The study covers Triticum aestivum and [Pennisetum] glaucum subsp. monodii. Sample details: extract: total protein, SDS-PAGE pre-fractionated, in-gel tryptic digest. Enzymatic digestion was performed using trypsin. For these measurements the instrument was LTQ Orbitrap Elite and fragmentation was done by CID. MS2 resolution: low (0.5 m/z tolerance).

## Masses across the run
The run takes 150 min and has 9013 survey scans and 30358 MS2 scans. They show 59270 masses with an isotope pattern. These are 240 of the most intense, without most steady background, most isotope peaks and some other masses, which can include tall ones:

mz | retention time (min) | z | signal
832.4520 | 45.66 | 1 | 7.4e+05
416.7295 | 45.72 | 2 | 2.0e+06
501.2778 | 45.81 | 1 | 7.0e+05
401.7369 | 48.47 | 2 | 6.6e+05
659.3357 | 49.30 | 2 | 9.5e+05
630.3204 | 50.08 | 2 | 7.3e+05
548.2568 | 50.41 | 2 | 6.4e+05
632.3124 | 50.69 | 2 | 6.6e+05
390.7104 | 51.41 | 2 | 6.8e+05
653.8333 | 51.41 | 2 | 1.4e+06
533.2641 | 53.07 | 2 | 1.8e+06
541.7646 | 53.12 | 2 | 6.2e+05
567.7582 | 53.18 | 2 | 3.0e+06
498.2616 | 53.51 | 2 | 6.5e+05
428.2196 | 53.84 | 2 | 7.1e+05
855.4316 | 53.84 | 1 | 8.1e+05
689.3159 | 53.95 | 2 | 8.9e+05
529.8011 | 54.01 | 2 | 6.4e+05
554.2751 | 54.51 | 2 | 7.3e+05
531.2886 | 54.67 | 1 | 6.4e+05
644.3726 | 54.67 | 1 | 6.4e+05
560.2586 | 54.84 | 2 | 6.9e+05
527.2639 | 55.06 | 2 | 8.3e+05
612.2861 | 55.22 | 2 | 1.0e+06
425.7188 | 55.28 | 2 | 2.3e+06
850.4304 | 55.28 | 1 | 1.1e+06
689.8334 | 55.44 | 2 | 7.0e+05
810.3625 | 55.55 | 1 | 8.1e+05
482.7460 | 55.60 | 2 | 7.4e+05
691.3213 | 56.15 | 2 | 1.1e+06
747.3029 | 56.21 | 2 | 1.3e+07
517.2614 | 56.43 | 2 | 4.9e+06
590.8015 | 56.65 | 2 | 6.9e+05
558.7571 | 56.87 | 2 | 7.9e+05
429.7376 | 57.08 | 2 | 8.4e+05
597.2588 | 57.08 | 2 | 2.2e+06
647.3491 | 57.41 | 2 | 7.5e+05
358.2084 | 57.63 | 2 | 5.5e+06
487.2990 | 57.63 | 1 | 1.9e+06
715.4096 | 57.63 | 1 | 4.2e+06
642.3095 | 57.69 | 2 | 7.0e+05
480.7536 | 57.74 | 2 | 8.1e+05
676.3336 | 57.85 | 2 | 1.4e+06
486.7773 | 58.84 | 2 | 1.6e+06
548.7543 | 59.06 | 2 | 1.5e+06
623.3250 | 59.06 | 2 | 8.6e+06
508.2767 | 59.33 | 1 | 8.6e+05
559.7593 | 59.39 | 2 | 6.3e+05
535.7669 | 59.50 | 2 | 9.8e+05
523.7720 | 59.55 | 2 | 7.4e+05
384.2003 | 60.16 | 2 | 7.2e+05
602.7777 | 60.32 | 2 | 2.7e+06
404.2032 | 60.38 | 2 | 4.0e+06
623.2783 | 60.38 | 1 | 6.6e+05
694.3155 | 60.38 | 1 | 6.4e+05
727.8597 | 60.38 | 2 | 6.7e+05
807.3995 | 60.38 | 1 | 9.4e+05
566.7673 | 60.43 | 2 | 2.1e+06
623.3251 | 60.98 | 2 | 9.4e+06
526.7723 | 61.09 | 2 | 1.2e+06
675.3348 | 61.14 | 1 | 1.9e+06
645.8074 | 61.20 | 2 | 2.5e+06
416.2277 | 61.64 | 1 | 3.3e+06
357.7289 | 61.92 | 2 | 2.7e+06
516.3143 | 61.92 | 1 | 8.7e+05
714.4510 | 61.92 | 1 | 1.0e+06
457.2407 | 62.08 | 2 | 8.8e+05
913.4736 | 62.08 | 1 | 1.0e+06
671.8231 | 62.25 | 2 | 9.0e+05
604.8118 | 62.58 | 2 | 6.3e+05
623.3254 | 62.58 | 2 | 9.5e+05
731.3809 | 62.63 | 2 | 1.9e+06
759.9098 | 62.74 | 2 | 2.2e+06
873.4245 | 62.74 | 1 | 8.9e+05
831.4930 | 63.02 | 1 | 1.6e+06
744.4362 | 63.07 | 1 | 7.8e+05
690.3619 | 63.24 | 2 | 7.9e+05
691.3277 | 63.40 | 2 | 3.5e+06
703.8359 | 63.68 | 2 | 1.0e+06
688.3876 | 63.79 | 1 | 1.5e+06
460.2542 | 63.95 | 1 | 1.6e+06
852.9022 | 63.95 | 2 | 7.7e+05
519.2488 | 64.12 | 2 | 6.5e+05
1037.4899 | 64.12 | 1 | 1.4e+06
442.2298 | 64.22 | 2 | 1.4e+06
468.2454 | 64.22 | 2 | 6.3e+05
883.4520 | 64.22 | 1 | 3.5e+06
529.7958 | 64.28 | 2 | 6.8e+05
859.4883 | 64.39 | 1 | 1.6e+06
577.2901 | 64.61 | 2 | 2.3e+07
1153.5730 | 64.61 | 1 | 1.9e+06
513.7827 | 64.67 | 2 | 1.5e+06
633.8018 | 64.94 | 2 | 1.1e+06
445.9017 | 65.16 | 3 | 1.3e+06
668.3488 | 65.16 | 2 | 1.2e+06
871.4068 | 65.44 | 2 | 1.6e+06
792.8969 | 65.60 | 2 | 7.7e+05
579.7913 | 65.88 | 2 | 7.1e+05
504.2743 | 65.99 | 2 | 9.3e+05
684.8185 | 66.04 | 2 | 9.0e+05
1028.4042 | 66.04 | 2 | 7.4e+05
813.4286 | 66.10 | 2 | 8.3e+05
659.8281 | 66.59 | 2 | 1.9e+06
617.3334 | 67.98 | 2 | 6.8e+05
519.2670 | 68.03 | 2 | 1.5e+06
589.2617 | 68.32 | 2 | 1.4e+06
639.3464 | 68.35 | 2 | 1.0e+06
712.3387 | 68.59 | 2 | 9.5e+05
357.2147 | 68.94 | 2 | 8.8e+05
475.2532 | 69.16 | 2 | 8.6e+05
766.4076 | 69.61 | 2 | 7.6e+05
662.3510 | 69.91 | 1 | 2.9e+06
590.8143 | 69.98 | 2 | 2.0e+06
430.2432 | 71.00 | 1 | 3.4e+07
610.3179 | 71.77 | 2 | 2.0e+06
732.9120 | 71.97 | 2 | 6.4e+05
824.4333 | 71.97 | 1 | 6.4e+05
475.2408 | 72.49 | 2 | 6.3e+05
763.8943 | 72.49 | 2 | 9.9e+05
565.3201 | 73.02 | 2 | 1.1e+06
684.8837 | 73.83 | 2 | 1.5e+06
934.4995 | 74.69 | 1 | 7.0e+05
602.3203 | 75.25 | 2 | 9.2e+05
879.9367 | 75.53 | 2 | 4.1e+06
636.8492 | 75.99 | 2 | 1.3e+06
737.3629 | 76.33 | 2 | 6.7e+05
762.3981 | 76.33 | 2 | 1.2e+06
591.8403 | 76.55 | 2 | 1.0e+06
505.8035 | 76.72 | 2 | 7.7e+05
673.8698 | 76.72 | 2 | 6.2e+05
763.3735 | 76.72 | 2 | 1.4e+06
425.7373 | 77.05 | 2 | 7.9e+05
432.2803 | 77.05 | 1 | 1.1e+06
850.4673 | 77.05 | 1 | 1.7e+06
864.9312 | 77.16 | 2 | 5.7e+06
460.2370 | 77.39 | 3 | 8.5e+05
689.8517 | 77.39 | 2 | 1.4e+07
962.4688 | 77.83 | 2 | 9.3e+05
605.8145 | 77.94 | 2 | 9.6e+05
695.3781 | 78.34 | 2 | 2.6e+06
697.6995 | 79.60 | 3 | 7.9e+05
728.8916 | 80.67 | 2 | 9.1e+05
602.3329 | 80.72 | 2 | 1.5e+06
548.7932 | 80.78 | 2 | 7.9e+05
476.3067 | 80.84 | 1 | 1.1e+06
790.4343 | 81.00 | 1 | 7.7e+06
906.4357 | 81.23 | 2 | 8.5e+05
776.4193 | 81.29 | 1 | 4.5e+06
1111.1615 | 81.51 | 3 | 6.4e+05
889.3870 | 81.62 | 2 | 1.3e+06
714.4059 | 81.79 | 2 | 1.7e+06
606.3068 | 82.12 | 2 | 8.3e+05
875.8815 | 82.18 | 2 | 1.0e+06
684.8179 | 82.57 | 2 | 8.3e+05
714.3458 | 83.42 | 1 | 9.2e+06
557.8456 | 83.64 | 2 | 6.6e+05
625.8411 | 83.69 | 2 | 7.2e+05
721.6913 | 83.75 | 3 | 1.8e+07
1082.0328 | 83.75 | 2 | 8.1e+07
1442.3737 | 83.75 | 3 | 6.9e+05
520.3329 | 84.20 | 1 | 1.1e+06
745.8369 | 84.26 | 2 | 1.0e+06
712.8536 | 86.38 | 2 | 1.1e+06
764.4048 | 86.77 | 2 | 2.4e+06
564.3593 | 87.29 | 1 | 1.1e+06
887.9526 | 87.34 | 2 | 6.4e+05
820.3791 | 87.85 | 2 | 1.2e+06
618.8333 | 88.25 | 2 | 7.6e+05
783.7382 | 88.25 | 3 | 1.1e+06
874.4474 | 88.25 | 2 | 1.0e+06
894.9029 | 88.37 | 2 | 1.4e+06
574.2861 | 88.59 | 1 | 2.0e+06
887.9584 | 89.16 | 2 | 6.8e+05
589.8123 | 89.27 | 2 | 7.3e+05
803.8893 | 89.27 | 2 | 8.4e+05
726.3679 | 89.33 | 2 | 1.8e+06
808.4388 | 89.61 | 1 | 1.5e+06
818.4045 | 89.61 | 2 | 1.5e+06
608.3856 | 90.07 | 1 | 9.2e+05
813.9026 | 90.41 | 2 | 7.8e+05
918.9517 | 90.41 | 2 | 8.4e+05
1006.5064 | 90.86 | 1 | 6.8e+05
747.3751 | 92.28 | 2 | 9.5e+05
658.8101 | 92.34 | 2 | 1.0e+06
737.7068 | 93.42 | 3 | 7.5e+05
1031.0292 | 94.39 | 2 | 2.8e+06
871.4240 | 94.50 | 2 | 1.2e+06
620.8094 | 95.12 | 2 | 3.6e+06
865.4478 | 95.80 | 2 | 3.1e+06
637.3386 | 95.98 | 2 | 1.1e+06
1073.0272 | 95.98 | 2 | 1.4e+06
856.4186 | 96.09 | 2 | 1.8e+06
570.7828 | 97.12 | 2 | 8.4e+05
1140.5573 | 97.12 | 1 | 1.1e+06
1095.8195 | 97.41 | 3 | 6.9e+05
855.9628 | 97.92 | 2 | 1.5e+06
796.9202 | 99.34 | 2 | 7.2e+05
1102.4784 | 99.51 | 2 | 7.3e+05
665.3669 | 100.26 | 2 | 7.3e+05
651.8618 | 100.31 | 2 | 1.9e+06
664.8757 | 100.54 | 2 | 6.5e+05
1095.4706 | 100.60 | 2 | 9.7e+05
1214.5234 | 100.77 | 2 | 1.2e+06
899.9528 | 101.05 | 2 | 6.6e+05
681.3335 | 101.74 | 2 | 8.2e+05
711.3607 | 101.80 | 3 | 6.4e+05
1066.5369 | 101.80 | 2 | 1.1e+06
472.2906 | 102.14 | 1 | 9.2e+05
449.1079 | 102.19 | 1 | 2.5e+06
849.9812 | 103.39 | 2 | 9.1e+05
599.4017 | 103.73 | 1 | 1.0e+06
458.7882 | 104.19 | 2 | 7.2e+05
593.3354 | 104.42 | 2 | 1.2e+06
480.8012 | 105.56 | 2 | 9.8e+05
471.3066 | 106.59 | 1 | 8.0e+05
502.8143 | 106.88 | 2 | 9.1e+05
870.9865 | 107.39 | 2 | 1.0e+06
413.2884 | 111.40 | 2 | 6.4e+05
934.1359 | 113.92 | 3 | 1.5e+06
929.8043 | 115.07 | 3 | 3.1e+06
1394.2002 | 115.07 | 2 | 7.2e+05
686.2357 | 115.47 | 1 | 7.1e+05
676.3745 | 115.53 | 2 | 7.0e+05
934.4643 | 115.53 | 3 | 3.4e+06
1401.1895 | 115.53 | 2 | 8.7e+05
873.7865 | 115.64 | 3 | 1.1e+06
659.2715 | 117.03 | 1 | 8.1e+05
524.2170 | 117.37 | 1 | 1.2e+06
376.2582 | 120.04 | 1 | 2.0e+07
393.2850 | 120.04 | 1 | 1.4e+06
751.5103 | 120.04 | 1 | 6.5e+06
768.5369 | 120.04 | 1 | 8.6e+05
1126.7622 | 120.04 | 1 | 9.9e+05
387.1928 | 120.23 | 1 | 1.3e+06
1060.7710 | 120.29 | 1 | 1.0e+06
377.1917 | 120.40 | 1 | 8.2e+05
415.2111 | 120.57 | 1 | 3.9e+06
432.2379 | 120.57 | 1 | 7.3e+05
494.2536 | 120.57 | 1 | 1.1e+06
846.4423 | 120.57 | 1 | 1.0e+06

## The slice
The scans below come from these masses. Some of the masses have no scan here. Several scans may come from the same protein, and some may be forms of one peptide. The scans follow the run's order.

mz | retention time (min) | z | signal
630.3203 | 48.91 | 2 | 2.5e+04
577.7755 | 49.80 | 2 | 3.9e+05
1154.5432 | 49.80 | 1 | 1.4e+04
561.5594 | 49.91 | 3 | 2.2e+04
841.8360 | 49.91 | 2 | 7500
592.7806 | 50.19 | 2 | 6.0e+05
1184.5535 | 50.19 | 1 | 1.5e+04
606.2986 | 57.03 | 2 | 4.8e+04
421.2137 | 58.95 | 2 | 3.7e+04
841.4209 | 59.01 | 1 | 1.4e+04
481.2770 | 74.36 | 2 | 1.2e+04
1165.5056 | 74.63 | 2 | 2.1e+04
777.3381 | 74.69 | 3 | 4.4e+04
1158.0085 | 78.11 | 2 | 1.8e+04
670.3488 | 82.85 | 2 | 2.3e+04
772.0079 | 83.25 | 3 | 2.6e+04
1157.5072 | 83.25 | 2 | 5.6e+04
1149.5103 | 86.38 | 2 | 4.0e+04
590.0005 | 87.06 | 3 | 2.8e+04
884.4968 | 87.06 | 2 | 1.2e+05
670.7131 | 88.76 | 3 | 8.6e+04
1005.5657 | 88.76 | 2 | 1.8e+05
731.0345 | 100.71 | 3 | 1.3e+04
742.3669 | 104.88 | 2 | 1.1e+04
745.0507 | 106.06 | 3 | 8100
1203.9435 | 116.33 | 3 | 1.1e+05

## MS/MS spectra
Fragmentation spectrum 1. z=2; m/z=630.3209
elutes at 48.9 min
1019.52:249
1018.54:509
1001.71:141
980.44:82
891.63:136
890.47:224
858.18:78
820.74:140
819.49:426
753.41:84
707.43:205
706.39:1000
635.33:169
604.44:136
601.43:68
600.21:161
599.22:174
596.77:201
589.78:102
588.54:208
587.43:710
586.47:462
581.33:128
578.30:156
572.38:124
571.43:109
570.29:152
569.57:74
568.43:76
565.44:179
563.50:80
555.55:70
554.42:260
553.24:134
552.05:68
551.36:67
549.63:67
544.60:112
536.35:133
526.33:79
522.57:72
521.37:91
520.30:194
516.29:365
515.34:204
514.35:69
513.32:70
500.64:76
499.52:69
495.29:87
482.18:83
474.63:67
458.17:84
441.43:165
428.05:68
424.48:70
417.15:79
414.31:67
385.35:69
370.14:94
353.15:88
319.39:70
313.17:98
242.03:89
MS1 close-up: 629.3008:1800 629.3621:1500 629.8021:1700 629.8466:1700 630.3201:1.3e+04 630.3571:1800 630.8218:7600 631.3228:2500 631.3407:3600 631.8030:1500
Ions assigned: y3 at 319.39, y6 at 520.30, y7 at 635.33, y8 at 706.39, y9 at 819.49, y10 at 890.47, y11 at 1018.54, b3 at 370.14, b4 at 441.43, b5 at 554.42, b3-NH3 at 353.15, b5-H2O at 536.35, a5 at 526.33, y6 M+1 at 521.37, b5 M+1 at 555.55, y8 M+1 at 707.43, y10 M+1 at 891.63, y11 M+1 at 1019.52
Putative peptide: LQQAIADGGSSGR, probability 99%
From: Glycosyltransferase (LOC123166118, A0A3B6TWZ3, Triticum aestivum)

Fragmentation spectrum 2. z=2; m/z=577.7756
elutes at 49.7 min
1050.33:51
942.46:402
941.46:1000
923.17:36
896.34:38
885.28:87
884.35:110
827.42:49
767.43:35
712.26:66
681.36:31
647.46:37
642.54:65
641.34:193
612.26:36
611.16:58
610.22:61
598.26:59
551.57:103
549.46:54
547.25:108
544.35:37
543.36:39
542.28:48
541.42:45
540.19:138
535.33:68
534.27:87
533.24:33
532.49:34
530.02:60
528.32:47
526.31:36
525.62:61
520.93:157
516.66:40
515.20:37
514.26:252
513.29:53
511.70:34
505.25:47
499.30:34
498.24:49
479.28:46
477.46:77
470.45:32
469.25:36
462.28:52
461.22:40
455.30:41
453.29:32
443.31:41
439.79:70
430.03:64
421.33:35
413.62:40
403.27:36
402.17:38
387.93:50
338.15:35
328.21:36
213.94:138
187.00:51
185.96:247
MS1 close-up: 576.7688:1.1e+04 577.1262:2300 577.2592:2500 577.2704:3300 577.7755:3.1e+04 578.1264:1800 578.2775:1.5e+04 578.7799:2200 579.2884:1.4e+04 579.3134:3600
Ions assigned: y2 at 338.15, y4 at 540.19, y5 at 641.34, y6 at 712.26, y7 at 827.42, y8 at 884.35, y9 at 941.46, y10^2 at 520.93, b2 at 213.94, b4 at 328.21, b6 at 514.26, b7-NH3 at 598.26, a2 at 185.96, b6 M+1 at 515.20, y5 M+1 at 642.54, y9 M+1 at 942.46
Putative peptide: NVGGDATTTYR, probability 99%
From: a variant or close relative of Subtilisin-like protease (CFC21_089563, A0A9R1IM16, Triticum aestivum)

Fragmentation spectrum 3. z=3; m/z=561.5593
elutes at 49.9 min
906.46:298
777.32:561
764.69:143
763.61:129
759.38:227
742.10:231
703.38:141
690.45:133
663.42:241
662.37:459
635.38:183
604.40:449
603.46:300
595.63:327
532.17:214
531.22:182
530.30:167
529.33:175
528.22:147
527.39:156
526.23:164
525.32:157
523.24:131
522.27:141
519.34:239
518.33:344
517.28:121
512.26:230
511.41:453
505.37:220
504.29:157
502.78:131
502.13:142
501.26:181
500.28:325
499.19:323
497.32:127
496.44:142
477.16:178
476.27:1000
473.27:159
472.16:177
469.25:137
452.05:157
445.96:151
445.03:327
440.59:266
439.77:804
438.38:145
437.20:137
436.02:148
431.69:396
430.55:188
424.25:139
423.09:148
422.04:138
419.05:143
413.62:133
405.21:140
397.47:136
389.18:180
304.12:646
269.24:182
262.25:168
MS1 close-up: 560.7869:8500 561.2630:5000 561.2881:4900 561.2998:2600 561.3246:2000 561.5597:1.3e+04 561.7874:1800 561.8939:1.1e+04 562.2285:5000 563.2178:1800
Ions assigned: y2 at 304.12, y4 at 476.27, y6 at 662.37, y7 at 777.32, y7^2 at 389.18, b7 at 759.38, b8 at 906.46, b9^2 at 511.41, b11^2 at 604.40, b13^2 at 690.45, y5-H2O at 529.33, y4 M+1 at 477.16, y6 M+1 at 663.42
Putative peptide: SNNRDDGFDDAGDER, probability 99%
From: Glycosyltransferase (LOC123166118, A0A3B6TWZ3, Triticum aestivum)

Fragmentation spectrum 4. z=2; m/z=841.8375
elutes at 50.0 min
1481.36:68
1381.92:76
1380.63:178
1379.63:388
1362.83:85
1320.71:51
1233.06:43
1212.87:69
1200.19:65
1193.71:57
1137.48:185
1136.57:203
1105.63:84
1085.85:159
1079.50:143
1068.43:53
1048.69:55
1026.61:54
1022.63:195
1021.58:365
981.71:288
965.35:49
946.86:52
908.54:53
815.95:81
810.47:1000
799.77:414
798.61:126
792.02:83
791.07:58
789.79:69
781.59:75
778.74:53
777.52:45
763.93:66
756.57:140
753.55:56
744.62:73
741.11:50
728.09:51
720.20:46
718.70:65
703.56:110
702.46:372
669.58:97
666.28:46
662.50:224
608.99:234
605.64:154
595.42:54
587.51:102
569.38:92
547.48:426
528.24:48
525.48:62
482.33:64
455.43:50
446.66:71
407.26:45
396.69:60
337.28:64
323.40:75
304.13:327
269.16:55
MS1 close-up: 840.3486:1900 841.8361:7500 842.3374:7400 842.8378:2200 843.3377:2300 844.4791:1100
The same neutral mass as scan 3, at another charge and at about the same time. The peaks in common include that scan's y2, y6 and y7.
Ions assigned: y2 at 304.13, y5 at 547.48, y6 at 662.50, y7 at 777.52, y9 at 981.71, y14^2 at 798.61, b5 at 587.51, b6 at 702.46, b9 at 1021.58, b10 at 1136.57, b13 at 1379.63, y10-NH3 at 1079.50, y11-H2O at 1193.71, b4-NH3 at 455.43, b5-H2O at 569.38, b13-NH3 at 1362.83, b6 M+1 at 703.56, b9 M+1 at 1022.63, b10 M+1 at 1137.48, b13 M+1 at 1380.63
Putative peptide: SNNRDDGFDDAGDER, probability 99%
From: Glycosyltransferase (LOC123166118, A0A3B6TWZ3, Triticum aestivum)

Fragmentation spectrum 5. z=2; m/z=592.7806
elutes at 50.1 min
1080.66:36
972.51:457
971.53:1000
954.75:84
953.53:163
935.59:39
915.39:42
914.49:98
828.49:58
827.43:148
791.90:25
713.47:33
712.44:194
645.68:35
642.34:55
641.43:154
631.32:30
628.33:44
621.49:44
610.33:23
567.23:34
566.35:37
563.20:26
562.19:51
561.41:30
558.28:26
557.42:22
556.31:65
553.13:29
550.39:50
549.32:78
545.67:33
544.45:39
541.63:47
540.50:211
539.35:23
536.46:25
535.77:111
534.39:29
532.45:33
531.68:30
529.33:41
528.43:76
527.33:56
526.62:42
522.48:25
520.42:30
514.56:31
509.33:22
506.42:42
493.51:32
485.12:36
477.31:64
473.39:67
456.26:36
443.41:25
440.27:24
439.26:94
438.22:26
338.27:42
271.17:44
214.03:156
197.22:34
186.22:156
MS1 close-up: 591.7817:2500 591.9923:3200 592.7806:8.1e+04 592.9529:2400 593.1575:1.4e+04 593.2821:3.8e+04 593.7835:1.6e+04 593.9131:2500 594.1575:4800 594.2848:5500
Ions assigned: y2 at 338.27, y3 at 439.26, y4 at 540.50, y5 at 641.43, y6 at 712.44, y7 at 827.43, y8 at 914.49, y9 at 971.53, y10^2 at 535.77, b2 at 214.03, b3 at 271.17, b5 at 473.39, b6 at 544.45, y9-H2O at 953.53, b2-NH3 at 197.22, b5-NH3 at 456.26, b7-NH3 at 628.33, a2 at 186.22, y3 M+1 at 440.27, y4 M+1 at 541.63, y5 M+1 at 642.34, y6 M+1 at 713.47, y7 M+1 at 828.49, y8 M+1 at 915.39, y9 M+1 at 972.51
Putative peptide: NVGSDATTTYR, probability 99%
From: Subtilisin-like protease (CFC21_089563, A0A9R1IM16, Triticum aestivum)

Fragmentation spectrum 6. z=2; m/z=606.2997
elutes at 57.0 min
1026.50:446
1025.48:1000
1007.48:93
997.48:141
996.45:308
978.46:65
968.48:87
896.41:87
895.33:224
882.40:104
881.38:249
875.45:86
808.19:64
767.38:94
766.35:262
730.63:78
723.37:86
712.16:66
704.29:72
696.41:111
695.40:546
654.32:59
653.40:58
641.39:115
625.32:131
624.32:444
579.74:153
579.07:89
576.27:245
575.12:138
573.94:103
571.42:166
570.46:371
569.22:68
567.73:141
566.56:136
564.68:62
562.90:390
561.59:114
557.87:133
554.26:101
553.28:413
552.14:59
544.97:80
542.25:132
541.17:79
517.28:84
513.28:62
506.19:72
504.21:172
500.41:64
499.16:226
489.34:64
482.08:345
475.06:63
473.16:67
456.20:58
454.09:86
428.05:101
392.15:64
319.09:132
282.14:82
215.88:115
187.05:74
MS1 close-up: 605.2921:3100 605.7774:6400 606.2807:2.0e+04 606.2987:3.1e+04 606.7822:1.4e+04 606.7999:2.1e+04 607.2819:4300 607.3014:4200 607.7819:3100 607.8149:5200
Ions assigned: y3 at 319.09, y4 at 482.08, y5 at 553.28, y6 at 624.32, y7 at 695.40, y8 at 766.35, y9 at 881.38, y10 at 968.48, y11 at 1025.48, y11^2 at 513.28, y12^2 at 562.90, b2 at 187.05, b6 at 517.28, y11-H2O at 1007.48, b6-H2O at 499.16, b9-H2O at 712.16, b10-H2O at 875.45, y5 M+1 at 554.26, y6 M+1 at 625.32, y7 M+1 at 696.41, y8 M+1 at 767.38, y9 M+1 at 882.40, y11 M+1 at 1026.50
Putative peptide: SVGSDAAAAYTAK, probability 99%
From: a variant or close relative of Subtilisin-like protease (CFC21_089563, A0A9R1IM16, Triticum aestivum)

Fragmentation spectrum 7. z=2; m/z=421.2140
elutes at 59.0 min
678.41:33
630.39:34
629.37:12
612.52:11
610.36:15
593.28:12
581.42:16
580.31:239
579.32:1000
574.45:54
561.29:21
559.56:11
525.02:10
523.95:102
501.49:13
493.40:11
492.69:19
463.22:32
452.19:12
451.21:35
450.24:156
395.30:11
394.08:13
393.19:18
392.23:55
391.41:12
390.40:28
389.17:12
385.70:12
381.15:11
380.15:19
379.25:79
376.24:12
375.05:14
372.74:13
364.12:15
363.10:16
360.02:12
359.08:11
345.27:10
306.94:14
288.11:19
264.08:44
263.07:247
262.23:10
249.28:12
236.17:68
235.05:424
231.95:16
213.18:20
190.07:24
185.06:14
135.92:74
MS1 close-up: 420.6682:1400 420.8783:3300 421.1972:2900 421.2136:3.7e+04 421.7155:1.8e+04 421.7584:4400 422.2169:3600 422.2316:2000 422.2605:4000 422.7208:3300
Ions assigned: y3 at 379.25, y4 at 450.24, y5 at 579.32, y6 at 678.41, b2 at 263.07, b3 at 392.23, b4 at 463.22, y5-H2O at 561.29, a2 at 235.05, y3 M+1 at 380.15, b3 M+1 at 393.19, y4 M+1 at 451.21, y5 M+1 at 580.31
Putative peptide: YVEAFGR, probability 99%
From: Glycosyltransferase (LOC123166118, A0A3B6TWZ3, Triticum aestivum)

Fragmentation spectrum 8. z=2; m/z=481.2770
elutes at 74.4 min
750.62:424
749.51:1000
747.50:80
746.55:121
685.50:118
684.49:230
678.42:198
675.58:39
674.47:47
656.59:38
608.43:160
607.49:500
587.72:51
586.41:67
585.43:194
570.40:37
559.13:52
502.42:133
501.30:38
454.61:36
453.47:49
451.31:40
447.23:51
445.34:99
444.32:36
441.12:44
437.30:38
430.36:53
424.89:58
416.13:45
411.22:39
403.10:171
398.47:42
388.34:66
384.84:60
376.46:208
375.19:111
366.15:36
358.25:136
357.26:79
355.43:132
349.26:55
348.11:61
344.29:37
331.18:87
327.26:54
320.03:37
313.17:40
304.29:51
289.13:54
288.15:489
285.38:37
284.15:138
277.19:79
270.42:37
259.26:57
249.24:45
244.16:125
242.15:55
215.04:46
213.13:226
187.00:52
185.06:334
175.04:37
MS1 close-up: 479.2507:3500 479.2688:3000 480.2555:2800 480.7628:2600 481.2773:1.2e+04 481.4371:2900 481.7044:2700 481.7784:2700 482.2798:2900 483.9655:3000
Ions assigned: y1 at 175.04, y2 at 288.15, y3 at 403.10, y5 at 607.49, y6 at 678.42, y7 at 749.51, y7^2 at 375.19, b2 at 213.13, b3 at 284.15, b4 at 355.43, b5 at 502.42, b7 at 674.47, a2 at 185.06, y5 M+1 at 608.43, y7 M+1 at 750.62
Putative peptide: LVAAFGDIR, probability 95%
From: Glycosyltransferase (LOC123166118, A0A3B6TWZ3, Triticum aestivum)

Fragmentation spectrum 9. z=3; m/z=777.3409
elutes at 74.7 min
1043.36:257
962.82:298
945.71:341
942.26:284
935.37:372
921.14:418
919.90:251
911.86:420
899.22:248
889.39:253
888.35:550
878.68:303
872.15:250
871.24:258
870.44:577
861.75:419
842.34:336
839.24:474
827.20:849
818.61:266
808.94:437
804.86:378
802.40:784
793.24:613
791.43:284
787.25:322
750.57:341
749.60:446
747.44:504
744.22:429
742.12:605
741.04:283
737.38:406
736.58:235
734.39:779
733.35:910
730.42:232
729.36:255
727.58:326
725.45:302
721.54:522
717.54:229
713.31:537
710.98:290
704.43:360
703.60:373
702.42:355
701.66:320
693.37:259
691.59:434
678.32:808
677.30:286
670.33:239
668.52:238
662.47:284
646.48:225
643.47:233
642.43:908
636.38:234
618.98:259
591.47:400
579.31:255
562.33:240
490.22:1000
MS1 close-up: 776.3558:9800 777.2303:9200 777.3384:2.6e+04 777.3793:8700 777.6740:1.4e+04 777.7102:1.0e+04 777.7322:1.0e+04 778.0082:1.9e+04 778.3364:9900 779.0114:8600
Ions assigned: y4 at 490.22, y6 at 678.32, y9 at 935.37, y11^2 at 562.33, y13^2 at 693.37, b9 at 888.35, b16^2 at 791.43, b18^2 at 870.44, b21^2 or b11-NH3 at 1043.36, b9 M+1 at 889.39
Putative peptide: NM[Oxidation]DNAGGVIGDM[Oxidation]STGEASTPFAR, probability 90%
From: Subtilisin-like protease (CFC21_089563, A0A9R1IM16, Triticum aestivum)

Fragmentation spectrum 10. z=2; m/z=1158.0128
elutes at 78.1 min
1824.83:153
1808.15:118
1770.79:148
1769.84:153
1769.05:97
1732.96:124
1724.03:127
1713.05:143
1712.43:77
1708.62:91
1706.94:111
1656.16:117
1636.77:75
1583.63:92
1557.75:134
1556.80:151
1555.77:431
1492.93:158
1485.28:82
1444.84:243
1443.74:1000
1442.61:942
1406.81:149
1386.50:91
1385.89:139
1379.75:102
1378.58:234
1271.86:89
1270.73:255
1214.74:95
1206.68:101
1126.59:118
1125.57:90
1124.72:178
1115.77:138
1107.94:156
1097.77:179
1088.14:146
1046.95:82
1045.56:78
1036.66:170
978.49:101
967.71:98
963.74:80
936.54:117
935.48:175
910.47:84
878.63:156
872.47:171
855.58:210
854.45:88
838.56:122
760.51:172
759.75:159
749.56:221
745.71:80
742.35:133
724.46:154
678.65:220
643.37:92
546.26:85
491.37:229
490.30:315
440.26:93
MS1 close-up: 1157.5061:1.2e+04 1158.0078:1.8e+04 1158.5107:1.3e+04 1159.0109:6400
Ions assigned: y4 at 490.30, y6 at 678.65, y7 at 749.56, y8 at 878.63, y9 at 935.48, y10 at 1036.66, y12 at 1270.73, y13 at 1385.89, y14 at 1442.61, y15 at 1555.77, y18 at 1769.05, b5 at 546.26, b9 at 872.47, b17 at 1636.77, b19 at 1824.83, b7-NH3 at 643.37, b8-NH3 at 742.35, b9-H2O at 854.45, b9-NH3 at 855.58, y9 M+1 at 936.54, y12 M+1 at 1271.86, y14 M+1 at 1443.74, y15 M+1 at 1556.80
Putative peptide: NMDNAGGVIGDM[Oxidation]STGEASTPFAR via the M+1 peak, probability 99%
From: Subtilisin-like protease (CFC21_089563, A0A9R1IM16, Triticum aestivum)

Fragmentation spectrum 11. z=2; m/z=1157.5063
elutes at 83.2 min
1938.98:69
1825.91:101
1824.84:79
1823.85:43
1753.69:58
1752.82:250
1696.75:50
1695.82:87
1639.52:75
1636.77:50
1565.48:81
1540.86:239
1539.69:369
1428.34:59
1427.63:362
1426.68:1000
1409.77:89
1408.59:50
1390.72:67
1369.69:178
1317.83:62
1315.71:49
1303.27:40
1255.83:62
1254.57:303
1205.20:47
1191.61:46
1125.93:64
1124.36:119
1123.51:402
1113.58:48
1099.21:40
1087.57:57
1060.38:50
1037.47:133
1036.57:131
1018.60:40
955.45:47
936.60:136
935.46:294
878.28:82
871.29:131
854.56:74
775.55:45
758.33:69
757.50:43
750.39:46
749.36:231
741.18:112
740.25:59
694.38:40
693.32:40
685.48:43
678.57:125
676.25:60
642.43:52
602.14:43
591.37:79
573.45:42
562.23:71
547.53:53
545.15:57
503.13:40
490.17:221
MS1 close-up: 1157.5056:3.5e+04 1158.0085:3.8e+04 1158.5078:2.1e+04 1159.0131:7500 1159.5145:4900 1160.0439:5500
Against scan 9, the neutral mass is about 16.00 Da lighter. The peaks in common include scan 9's y4 and y9. Shifted by that mass, divided by the ion's charge: that scan's y13^2 to 685.48.
Ions assigned: y4 at 490.17, y5 at 591.37, y7 at 749.36, y8 at 878.28, y9 at 935.46, y10 at 1036.57, y11 at 1123.51, y12 at 1254.57, y13 at 1369.69, y13^2 at 685.48, y14 at 1426.68, y15 at 1539.69, y17 at 1695.82, y18 at 1752.82, y19 at 1823.85, b5 at 562.23, b7 at 676.25, b11 at 1060.38, b12 at 1191.61, b16 at 1565.48, b17 at 1636.77, b19 at 1824.84, y5-H2O at 573.45, b5-NH3 at 545.15, b6-NH3 at 602.14, b8-NH3 at 758.33, b9-NH3 at 871.29, y7 M+1 at 750.39, y9 M+1 at 936.60, y11 M+1 at 1124.36, y14 M+1 at 1427.63, y15 M+1 at 1540.86, y17 M+1 at 1696.75, y18 M+1 at 1753.69, b19 M+1 at 1825.91
Putative peptide: NM[Oxidation]DNAGGVIGDMSTGEASTPFAR, probability 99%
From: Subtilisin-like protease (CFC21_089563, A0A9R1IM16, Triticum aestivum)

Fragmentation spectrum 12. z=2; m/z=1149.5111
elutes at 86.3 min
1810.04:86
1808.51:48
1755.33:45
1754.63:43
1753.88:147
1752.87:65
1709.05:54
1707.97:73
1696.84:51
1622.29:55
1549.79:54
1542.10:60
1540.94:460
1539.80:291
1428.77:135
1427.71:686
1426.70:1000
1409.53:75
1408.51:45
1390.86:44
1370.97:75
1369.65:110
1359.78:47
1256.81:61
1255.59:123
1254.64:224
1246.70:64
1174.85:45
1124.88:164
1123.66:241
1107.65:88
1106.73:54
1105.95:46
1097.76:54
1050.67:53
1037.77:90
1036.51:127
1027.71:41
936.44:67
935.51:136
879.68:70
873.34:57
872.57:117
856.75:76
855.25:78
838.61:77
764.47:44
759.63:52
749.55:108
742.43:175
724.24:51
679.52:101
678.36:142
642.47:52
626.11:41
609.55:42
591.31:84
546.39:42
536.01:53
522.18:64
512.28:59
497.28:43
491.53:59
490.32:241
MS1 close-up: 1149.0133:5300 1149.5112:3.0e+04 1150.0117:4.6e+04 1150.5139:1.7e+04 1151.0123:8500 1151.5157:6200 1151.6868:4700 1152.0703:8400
Compared with scan 11, the neutral mass is about 15.99 Da lighter. Recurring here: that scan's y9, y10, y11, y12, y13, y14, y15 and y18. Shifted by that mass: that scan's b5 to 546.39, b16 to 1549.79.
Ions assigned: y4 at 490.32, y5 at 591.31, y6 at 678.36, y7 at 749.55, y9 at 935.51, y10 at 1036.51, y11 at 1123.66, y12 at 1254.64, y13 at 1369.65, y14 at 1426.70, y15 at 1539.80, y18 at 1752.87, b5 at 546.39, b9 at 872.57, b16 at 1549.79, b8-NH3 at 742.43, y9 M+1 at 936.44, y12 M+1 at 1255.59, y14 M+1 at 1427.71
Putative peptide: NMDNAGGVIGDMSTGEASTPFAR, probability 99%
From: Subtilisin-like protease (CFC21_089563, A0A9R1IM16, Triticum aestivum)

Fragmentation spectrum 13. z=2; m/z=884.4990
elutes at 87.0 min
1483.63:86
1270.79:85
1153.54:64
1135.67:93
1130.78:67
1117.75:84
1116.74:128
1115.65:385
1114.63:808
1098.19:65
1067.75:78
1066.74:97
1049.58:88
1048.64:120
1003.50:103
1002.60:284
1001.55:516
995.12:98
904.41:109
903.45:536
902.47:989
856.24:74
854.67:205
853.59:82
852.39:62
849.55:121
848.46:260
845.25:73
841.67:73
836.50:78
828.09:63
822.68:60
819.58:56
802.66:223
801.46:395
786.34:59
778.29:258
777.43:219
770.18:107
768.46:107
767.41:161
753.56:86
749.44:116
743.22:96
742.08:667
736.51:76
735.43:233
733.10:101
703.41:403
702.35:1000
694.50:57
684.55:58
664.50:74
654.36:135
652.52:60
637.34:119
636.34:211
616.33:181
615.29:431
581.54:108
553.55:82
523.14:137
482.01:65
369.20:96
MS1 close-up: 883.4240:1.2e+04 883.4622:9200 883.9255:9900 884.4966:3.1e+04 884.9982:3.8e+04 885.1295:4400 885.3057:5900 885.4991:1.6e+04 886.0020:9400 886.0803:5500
Ions assigned: y5 at 615.29, y6 at 702.35, y7 at 801.46, y8 at 902.47, y9 at 1001.55, y10 at 1114.63, y12 at 1270.79, y14^2 at 742.08, y15^2 at 777.43, y16^2 at 828.09, b7 at 654.36, b8 at 767.41, b11 at 1066.74, b12 at 1153.54, b7-H2O at 636.34, b8-H2O at 749.44, b9-H2O at 848.46, b11-H2O at 1048.64, b12-H2O at 1135.67, y5 M+1 at 616.33, y6 M+1 at 703.41, y7 M+1 at 802.66, b9-H2O M+1 at 849.55, y8 M+1 at 903.45, y9 M+1 at 1002.60, b11-H2O M+1 at 1049.58, b11 M+1 at 1067.75, y10 M+1 at 1115.65
Putative peptide: ITAPDGVLVTVSPETLR, probability 99%
From: Subtilisin-like protease (CFC21_089563, A0A9R1IM16, Triticum aestivum)

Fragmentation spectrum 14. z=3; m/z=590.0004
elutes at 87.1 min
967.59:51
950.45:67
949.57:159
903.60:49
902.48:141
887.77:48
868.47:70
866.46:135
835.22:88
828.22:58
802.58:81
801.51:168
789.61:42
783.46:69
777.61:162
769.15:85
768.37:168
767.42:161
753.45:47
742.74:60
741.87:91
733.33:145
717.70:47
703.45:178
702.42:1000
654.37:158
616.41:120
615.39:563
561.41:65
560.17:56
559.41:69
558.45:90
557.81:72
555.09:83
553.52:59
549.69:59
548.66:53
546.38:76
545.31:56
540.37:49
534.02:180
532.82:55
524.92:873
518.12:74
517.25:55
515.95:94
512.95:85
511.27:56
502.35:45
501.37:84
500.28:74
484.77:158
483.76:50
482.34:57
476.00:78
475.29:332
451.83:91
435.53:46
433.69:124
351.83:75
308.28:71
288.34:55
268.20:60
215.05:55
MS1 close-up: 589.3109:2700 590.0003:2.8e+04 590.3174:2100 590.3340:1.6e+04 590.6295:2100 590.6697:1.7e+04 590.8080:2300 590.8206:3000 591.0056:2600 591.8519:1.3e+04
The same neutral mass as scan 13, in a different charge state and at about the same time. Recurring here: that scan's b8, y5, y6, y7, y8, y14^2, y15^2 and y16^2.
Ions assigned: y2 at 288.34, y5 at 615.39, y5^2 at 308.28, y6 at 702.42, y7 at 801.51, y8 at 902.48, y8^2 at 451.83, y10^2 at 557.81, y14^2 at 741.87, y15^2 at 777.61, y16^2 at 828.22, b7 at 654.37, b8 at 767.42, b9 at 866.46, b9^2 at 433.69, b10 at 967.59, b10^2 at 484.77, b11^2 at 534.02, y4-H2O at 500.28, y7-H2O at 783.46, b3-H2O at 268.20, b10-H2O at 949.57, b10-H2O^2 at 475.29, b11-H2O^2 at 524.92, y9^2 or y4-NH3 at 501.37, y5 M+1 at 616.41, y6 M+1 at 703.45, y7 M+1 at 802.58, y8 M+1 at 903.60, b10-H2O M+1 at 950.45
Putative peptide: ITAPDGVLVTVSPETLR, probability 99%
From: Subtilisin-like protease (CFC21_089563, A0A9R1IM16, Triticum aestivum)

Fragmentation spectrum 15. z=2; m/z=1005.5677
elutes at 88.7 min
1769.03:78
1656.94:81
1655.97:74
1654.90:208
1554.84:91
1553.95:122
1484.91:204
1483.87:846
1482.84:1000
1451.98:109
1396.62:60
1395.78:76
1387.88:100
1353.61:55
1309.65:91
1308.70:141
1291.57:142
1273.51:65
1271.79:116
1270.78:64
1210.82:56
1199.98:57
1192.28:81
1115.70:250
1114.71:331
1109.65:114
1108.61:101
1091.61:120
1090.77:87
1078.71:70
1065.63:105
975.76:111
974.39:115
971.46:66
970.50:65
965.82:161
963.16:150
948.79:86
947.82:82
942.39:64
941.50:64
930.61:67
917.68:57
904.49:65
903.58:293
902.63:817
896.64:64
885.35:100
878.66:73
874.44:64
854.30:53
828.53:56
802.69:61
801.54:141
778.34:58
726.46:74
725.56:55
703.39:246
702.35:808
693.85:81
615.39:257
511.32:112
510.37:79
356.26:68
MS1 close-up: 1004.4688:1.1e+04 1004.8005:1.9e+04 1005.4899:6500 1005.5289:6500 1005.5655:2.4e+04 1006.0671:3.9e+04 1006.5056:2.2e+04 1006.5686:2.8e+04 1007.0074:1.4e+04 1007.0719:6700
Against scan 13, this peptide measures about 242.14 Da heavier. Recurring here: scan 13's y5, y6, y7, y8, y10 and y12. Moved by the same mass: that scan's b7 to 896.64 (b9 here), b11 to 1308.70 (b13 here), b12 to 1395.78 (b14 here).
Ions assigned: y5 at 615.39, y6 at 702.35, y7 at 801.54, y8 at 902.63, y10 at 1114.71, y12 at 1270.78, y14 at 1482.84, y15 at 1553.95, y16 at 1654.90, b3 at 356.26, b9 at 896.64, b11 at 1108.61, b13 at 1308.70, b14 at 1395.78, b5-H2O at 510.37, b5-NH3 at 511.32, b9-H2O at 878.66, b11-H2O at 1090.77, b11-NH3 at 1091.61, y6 M+1 at 703.39, y7 M+1 at 802.69, y8 M+1 at 903.58, y10 M+1 at 1115.70, b13 M+1 at 1309.65, b14 M+1 at 1396.62, y14 M+1 at 1483.87, y15 M+1 at 1554.84, y16 M+1 at 1655.97
Putative peptide: AK[Carbamyl]ITAPDGVLVTVSPETLR, probability 55% or [Carbamyl]-AKITAPDGVLVTVSPETLR, probability 30%
From: Subtilisin-like protease (CFC21_089563, A0A9R1IM16, Triticum aestivum)

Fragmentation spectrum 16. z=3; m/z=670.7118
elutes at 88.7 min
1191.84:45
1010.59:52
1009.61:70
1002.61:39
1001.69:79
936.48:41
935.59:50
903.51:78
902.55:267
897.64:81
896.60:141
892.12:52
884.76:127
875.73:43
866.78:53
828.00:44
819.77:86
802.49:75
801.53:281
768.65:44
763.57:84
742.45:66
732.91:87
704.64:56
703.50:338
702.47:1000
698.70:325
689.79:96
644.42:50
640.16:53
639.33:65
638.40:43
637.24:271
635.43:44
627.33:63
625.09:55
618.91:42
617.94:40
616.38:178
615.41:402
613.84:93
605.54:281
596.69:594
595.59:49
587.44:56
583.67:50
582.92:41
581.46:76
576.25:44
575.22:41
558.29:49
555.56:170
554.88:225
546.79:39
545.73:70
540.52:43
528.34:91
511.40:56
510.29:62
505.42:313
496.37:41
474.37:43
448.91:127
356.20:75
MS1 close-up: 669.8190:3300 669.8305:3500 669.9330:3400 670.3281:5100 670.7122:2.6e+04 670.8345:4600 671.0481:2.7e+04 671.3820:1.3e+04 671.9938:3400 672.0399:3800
Compared with scan 13, the neutral mass is about 242.13 Da heavier. The peaks in common include scan 13's y5, y6, y7, y8, y9 and y16^2. Moved by the same mass: scan 13's b7 to 896.60 (b9 here), b8 to 1009.61 (b10 here).
Ions assigned: y5 at 615.41, y6 at 702.47, y7 at 801.53, y8 at 902.55, y9 at 1001.69, y16^2 at 828.00, y17^2 at 884.76, b3 at 356.20, b5 at 528.34, b9 at 896.60, b9^2 at 448.91, b10 at 1009.61, b10^2 at 505.42, b11^2 at 554.88, b12^2 at 605.54, b14^2 at 698.70, y14-H2O^2 at 732.91, b12-H2O^2 at 596.69, b14-H2O^2 or b14-NH3^2 at 689.79, y5 M+1 at 616.38, y6 M+1 at 703.50, b9 M+1 at 897.64, y8 M+1 at 903.51, y9 M+1 at 1002.61, b10 M+1 at 1010.59
Putative peptide: AK[Carbamyl]ITAPDGVLVTVSPETLR, probability 65% or [Carbamyl]-AKITAPDGVLVTVSPETLR, probability 20%
From: Subtilisin-like protease (CFC21_089563, A0A9R1IM16, Triticum aestivum)

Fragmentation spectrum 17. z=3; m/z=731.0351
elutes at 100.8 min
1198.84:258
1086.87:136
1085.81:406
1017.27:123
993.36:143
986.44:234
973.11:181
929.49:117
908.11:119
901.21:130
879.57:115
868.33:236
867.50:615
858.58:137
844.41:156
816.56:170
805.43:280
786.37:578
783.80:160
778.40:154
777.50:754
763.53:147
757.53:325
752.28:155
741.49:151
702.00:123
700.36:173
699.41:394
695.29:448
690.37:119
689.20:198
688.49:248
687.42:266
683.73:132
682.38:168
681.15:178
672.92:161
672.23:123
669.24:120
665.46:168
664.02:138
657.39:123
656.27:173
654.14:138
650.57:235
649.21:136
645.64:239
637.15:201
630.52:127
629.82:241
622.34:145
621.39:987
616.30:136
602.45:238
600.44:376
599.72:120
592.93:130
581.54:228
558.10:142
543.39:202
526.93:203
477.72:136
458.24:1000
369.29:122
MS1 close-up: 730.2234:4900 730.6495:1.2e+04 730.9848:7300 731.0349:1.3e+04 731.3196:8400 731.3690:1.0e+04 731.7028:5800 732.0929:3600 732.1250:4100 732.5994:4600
Ions assigned: y4 at 458.24, y5 at 621.39, y7 at 777.50, y9 at 993.36, y20^2 at 1017.27, b9 at 816.56, b10 at 929.49, b11 at 986.44, b12 at 1085.81, b12^2 at 543.39, b13 at 1198.84, b17^2 at 786.37, b18^2 at 867.50, y5 M+1 at 622.34, y7 M+1 at 778.40, b12 M+1 at 1086.87
Putative peptide: ASN[Deamidated]GATDVVIGVIDTGVYPEGR, probability 80%
From: Subtilisin-like protease (CFC21_089563, A0A9R1IM16, Triticum aestivum), if the peptide is right

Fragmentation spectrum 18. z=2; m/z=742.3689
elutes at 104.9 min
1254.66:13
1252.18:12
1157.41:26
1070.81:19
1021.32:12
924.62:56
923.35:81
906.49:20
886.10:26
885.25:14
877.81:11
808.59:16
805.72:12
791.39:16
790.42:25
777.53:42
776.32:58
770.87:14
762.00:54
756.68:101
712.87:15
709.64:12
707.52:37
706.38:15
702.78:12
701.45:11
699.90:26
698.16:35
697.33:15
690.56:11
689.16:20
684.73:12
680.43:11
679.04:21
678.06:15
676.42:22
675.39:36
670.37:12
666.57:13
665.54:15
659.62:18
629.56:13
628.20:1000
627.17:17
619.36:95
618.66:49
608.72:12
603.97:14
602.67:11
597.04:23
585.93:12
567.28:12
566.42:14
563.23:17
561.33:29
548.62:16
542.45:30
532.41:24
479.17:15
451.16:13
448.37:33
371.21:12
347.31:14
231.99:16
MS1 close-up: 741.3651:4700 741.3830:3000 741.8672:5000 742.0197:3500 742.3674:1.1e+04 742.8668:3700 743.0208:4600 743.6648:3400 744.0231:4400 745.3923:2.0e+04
Ions assigned: y4 at 448.37, y5 at 561.33, y6 at 675.39, y7 at 776.32, y8 at 923.35, y10 at 1157.41, y11^2 at 628.20, b6 at 707.52, y8-NH3 at 906.49, b5-H2O at 542.45, b7-H2O at 790.42, a5 at 532.41, b7-H2O M+1 at 791.39
Putative peptide: DLPSFFTNLTDGR via the M+1 peak, probability 99%
From: a variant or close relative of Glycosyltransferase (LOC123166118, A0A3B6TWZ3, Triticum aestivum)

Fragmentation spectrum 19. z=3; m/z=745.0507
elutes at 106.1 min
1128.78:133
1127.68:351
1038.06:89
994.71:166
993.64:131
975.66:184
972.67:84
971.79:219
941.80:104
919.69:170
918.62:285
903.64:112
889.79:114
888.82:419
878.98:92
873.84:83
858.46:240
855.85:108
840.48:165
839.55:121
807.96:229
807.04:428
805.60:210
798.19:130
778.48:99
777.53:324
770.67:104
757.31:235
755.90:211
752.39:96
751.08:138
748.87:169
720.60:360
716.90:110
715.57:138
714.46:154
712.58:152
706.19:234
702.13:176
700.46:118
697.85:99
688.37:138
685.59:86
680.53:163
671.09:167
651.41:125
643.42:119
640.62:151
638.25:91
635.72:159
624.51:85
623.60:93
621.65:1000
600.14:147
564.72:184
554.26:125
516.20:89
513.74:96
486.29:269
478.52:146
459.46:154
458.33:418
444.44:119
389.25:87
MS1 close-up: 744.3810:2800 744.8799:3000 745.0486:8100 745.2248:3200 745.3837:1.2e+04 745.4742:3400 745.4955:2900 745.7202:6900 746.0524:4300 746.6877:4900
Ions assigned: y4 at 458.33, y6 at 720.60, y7 at 777.53, y9 at 993.64, b9 at 858.46, b12 at 1127.68, b12^2 at 564.72, b17^2 at 807.04, b18^2 at 888.82, y4 M+1 at 459.46, y7 M+1 at 778.48, b12 M+1 at 1128.78
Putative peptide: VSN[Deamidated]GATDVIIGVIDTGVYPEGR, probability 75%
From: a variant or close relative of Subtilisin-like protease (CFC21_089563, A0A9R1IM16, Triticum aestivum), if the peptide is right

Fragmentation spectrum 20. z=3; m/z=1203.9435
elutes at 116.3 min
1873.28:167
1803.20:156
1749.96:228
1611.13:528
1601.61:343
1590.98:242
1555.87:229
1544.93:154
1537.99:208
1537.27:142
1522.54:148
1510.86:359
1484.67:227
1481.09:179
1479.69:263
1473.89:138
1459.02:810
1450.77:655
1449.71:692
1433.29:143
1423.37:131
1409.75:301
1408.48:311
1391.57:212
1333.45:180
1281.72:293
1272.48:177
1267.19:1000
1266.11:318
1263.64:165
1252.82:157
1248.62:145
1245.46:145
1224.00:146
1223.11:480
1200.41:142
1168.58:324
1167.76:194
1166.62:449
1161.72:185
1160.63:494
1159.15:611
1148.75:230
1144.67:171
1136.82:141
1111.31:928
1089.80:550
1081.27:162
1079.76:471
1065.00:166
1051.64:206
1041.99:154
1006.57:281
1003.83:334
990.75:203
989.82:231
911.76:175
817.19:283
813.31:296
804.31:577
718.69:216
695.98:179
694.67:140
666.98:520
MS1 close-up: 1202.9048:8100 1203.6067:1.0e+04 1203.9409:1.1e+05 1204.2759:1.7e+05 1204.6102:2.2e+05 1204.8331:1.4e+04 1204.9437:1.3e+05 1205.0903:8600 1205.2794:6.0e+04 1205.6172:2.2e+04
Ions assigned: y9 at 1079.76, y10 at 1166.62, y13 at 1408.48, y27^2 at 1409.75, y29^2 at 1522.54, b9 at 1006.57, b13^2 at 666.98, b24^2 at 1223.11, b25^2 at 1266.11, b29^2 at 1479.69, b30^2 at 1537.27, y11-NH3 at 1263.64, y13-NH3 at 1391.57, y20-H2O^2 at 1081.27, b11-H2O at 1160.63, y20^2 or b10-H2O at 1089.80, b11-H2O M+1 at 1161.72, y10 M+1 at 1167.76
Putative peptide: [Carbamyl]-APEILKPDVTAPGVDILAAWTGANSPSELDFDTR, probability 30% or APEILK[Carbamyl]PDVTAPGVDILAAWTGANSPSELDFDTR, probability 5%
From: Subtilisin-like protease (CFC21_089563, A0A9R1IM16, Triticum aestivum), if the peptide is right

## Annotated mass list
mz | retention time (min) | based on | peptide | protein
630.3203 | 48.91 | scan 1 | LQQAIADGGSSGR | Glycosyltransferase (A0A3B6TWZ3)
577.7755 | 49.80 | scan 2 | NVGGDATTTYR | a variant or close relative of Subtilisin-like protease (A0A9R1IM16)
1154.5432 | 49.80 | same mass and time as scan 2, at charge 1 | NVGGDATTTYR | a variant or close relative of Subtilisin-like protease (A0A9R1IM16)
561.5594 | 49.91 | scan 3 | SNNRDDGFDDAGDER | Glycosyltransferase (A0A3B6TWZ3)
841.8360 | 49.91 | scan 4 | SNNRDDGFDDAGDER | Glycosyltransferase (A0A3B6TWZ3)
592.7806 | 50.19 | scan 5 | NVGSDATTTYR | Subtilisin-like protease (A0A9R1IM16)
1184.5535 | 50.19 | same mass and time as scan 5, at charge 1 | NVGSDATTTYR | Subtilisin-like protease (A0A9R1IM16)
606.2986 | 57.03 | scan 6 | SVGSDAAAAYTAK | a variant or close relative of Subtilisin-like protease (A0A9R1IM16)
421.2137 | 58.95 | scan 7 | YVEAFGR | Glycosyltransferase (A0A3B6TWZ3)
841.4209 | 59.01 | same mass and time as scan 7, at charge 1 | YVEAFGR | Glycosyltransferase (A0A3B6TWZ3)
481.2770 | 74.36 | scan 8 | LVAAFGDIR | Glycosyltransferase (A0A3B6TWZ3)
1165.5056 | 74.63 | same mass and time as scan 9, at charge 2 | NM[Oxidation]DNAGGVIGDM[Oxidation]STGEASTPFAR | Subtilisin-like protease (A0A9R1IM16)
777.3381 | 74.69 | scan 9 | NM[Oxidation]DNAGGVIGDM[Oxidation]STGEASTPFAR | Subtilisin-like protease (A0A9R1IM16)
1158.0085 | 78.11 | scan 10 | NMDNAGGVIGDM[Oxidation]STGEASTPFAR via the M+1 peak | Subtilisin-like protease (A0A9R1IM16)
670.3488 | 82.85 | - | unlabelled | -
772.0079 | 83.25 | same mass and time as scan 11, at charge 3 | NM[Oxidation]DNAGGVIGDMSTGEASTPFAR | Subtilisin-like protease (A0A9R1IM16)
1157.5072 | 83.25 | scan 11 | NM[Oxidation]DNAGGVIGDMSTGEASTPFAR | Subtilisin-like protease (A0A9R1IM16)
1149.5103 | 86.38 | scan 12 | NMDNAGGVIGDMSTGEASTPFAR | Subtilisin-like protease (A0A9R1IM16)
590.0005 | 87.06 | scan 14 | ITAPDGVLVTVSPETLR | Subtilisin-like protease (A0A9R1IM16)
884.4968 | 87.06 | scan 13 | ITAPDGVLVTVSPETLR | Subtilisin-like protease (A0A9R1IM16)
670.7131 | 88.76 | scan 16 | AK[Carbamyl]ITAPDGVLVTVSPETLR (site uncertain) | Subtilisin-like protease (A0A9R1IM16)
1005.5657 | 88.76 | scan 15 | AK[Carbamyl]ITAPDGVLVTVSPETLR (site uncertain) | Subtilisin-like protease (A0A9R1IM16)
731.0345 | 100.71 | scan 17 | ASN[Deamidated]GATDVVIGVIDTGVYPEGR (uncertain) | Subtilisin-like protease (A0A9R1IM16), if the peptide is right
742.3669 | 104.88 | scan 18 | DLPSFFTNLTDGR via the M+1 peak | a variant or close relative of Glycosyltransferase (A0A3B6TWZ3)
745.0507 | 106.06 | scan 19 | VSN[Deamidated]GATDVIIGVIDTGVYPEGR (uncertain) | a variant or close relative of Subtilisin-like protease (A0A9R1IM16), if the peptide is right
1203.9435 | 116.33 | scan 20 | [Carbamyl]-APEILKPDVTAPGVDILAAWTGANSPSELDFDTR (only a guess) | Subtilisin-like protease (A0A9R1IM16), if the peptide is right

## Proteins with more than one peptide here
- Scans 1, 3, 4, 7, 8 and 18: 5 peptides of Glycosyltransferase (LOC123166118, A0A3B6TWZ3, Triticum aestivum) or of its close relatives.
- Scans 2, 5, 6, 9, 10, 11, 12, 13, 14, 15 and 16: 6 peptides of Subtilisin-like protease (CFC21_089563, A0A9R1IM16, Triticum aestivum) or of its close relatives. Scans 17, 19 and 20 may belong here too.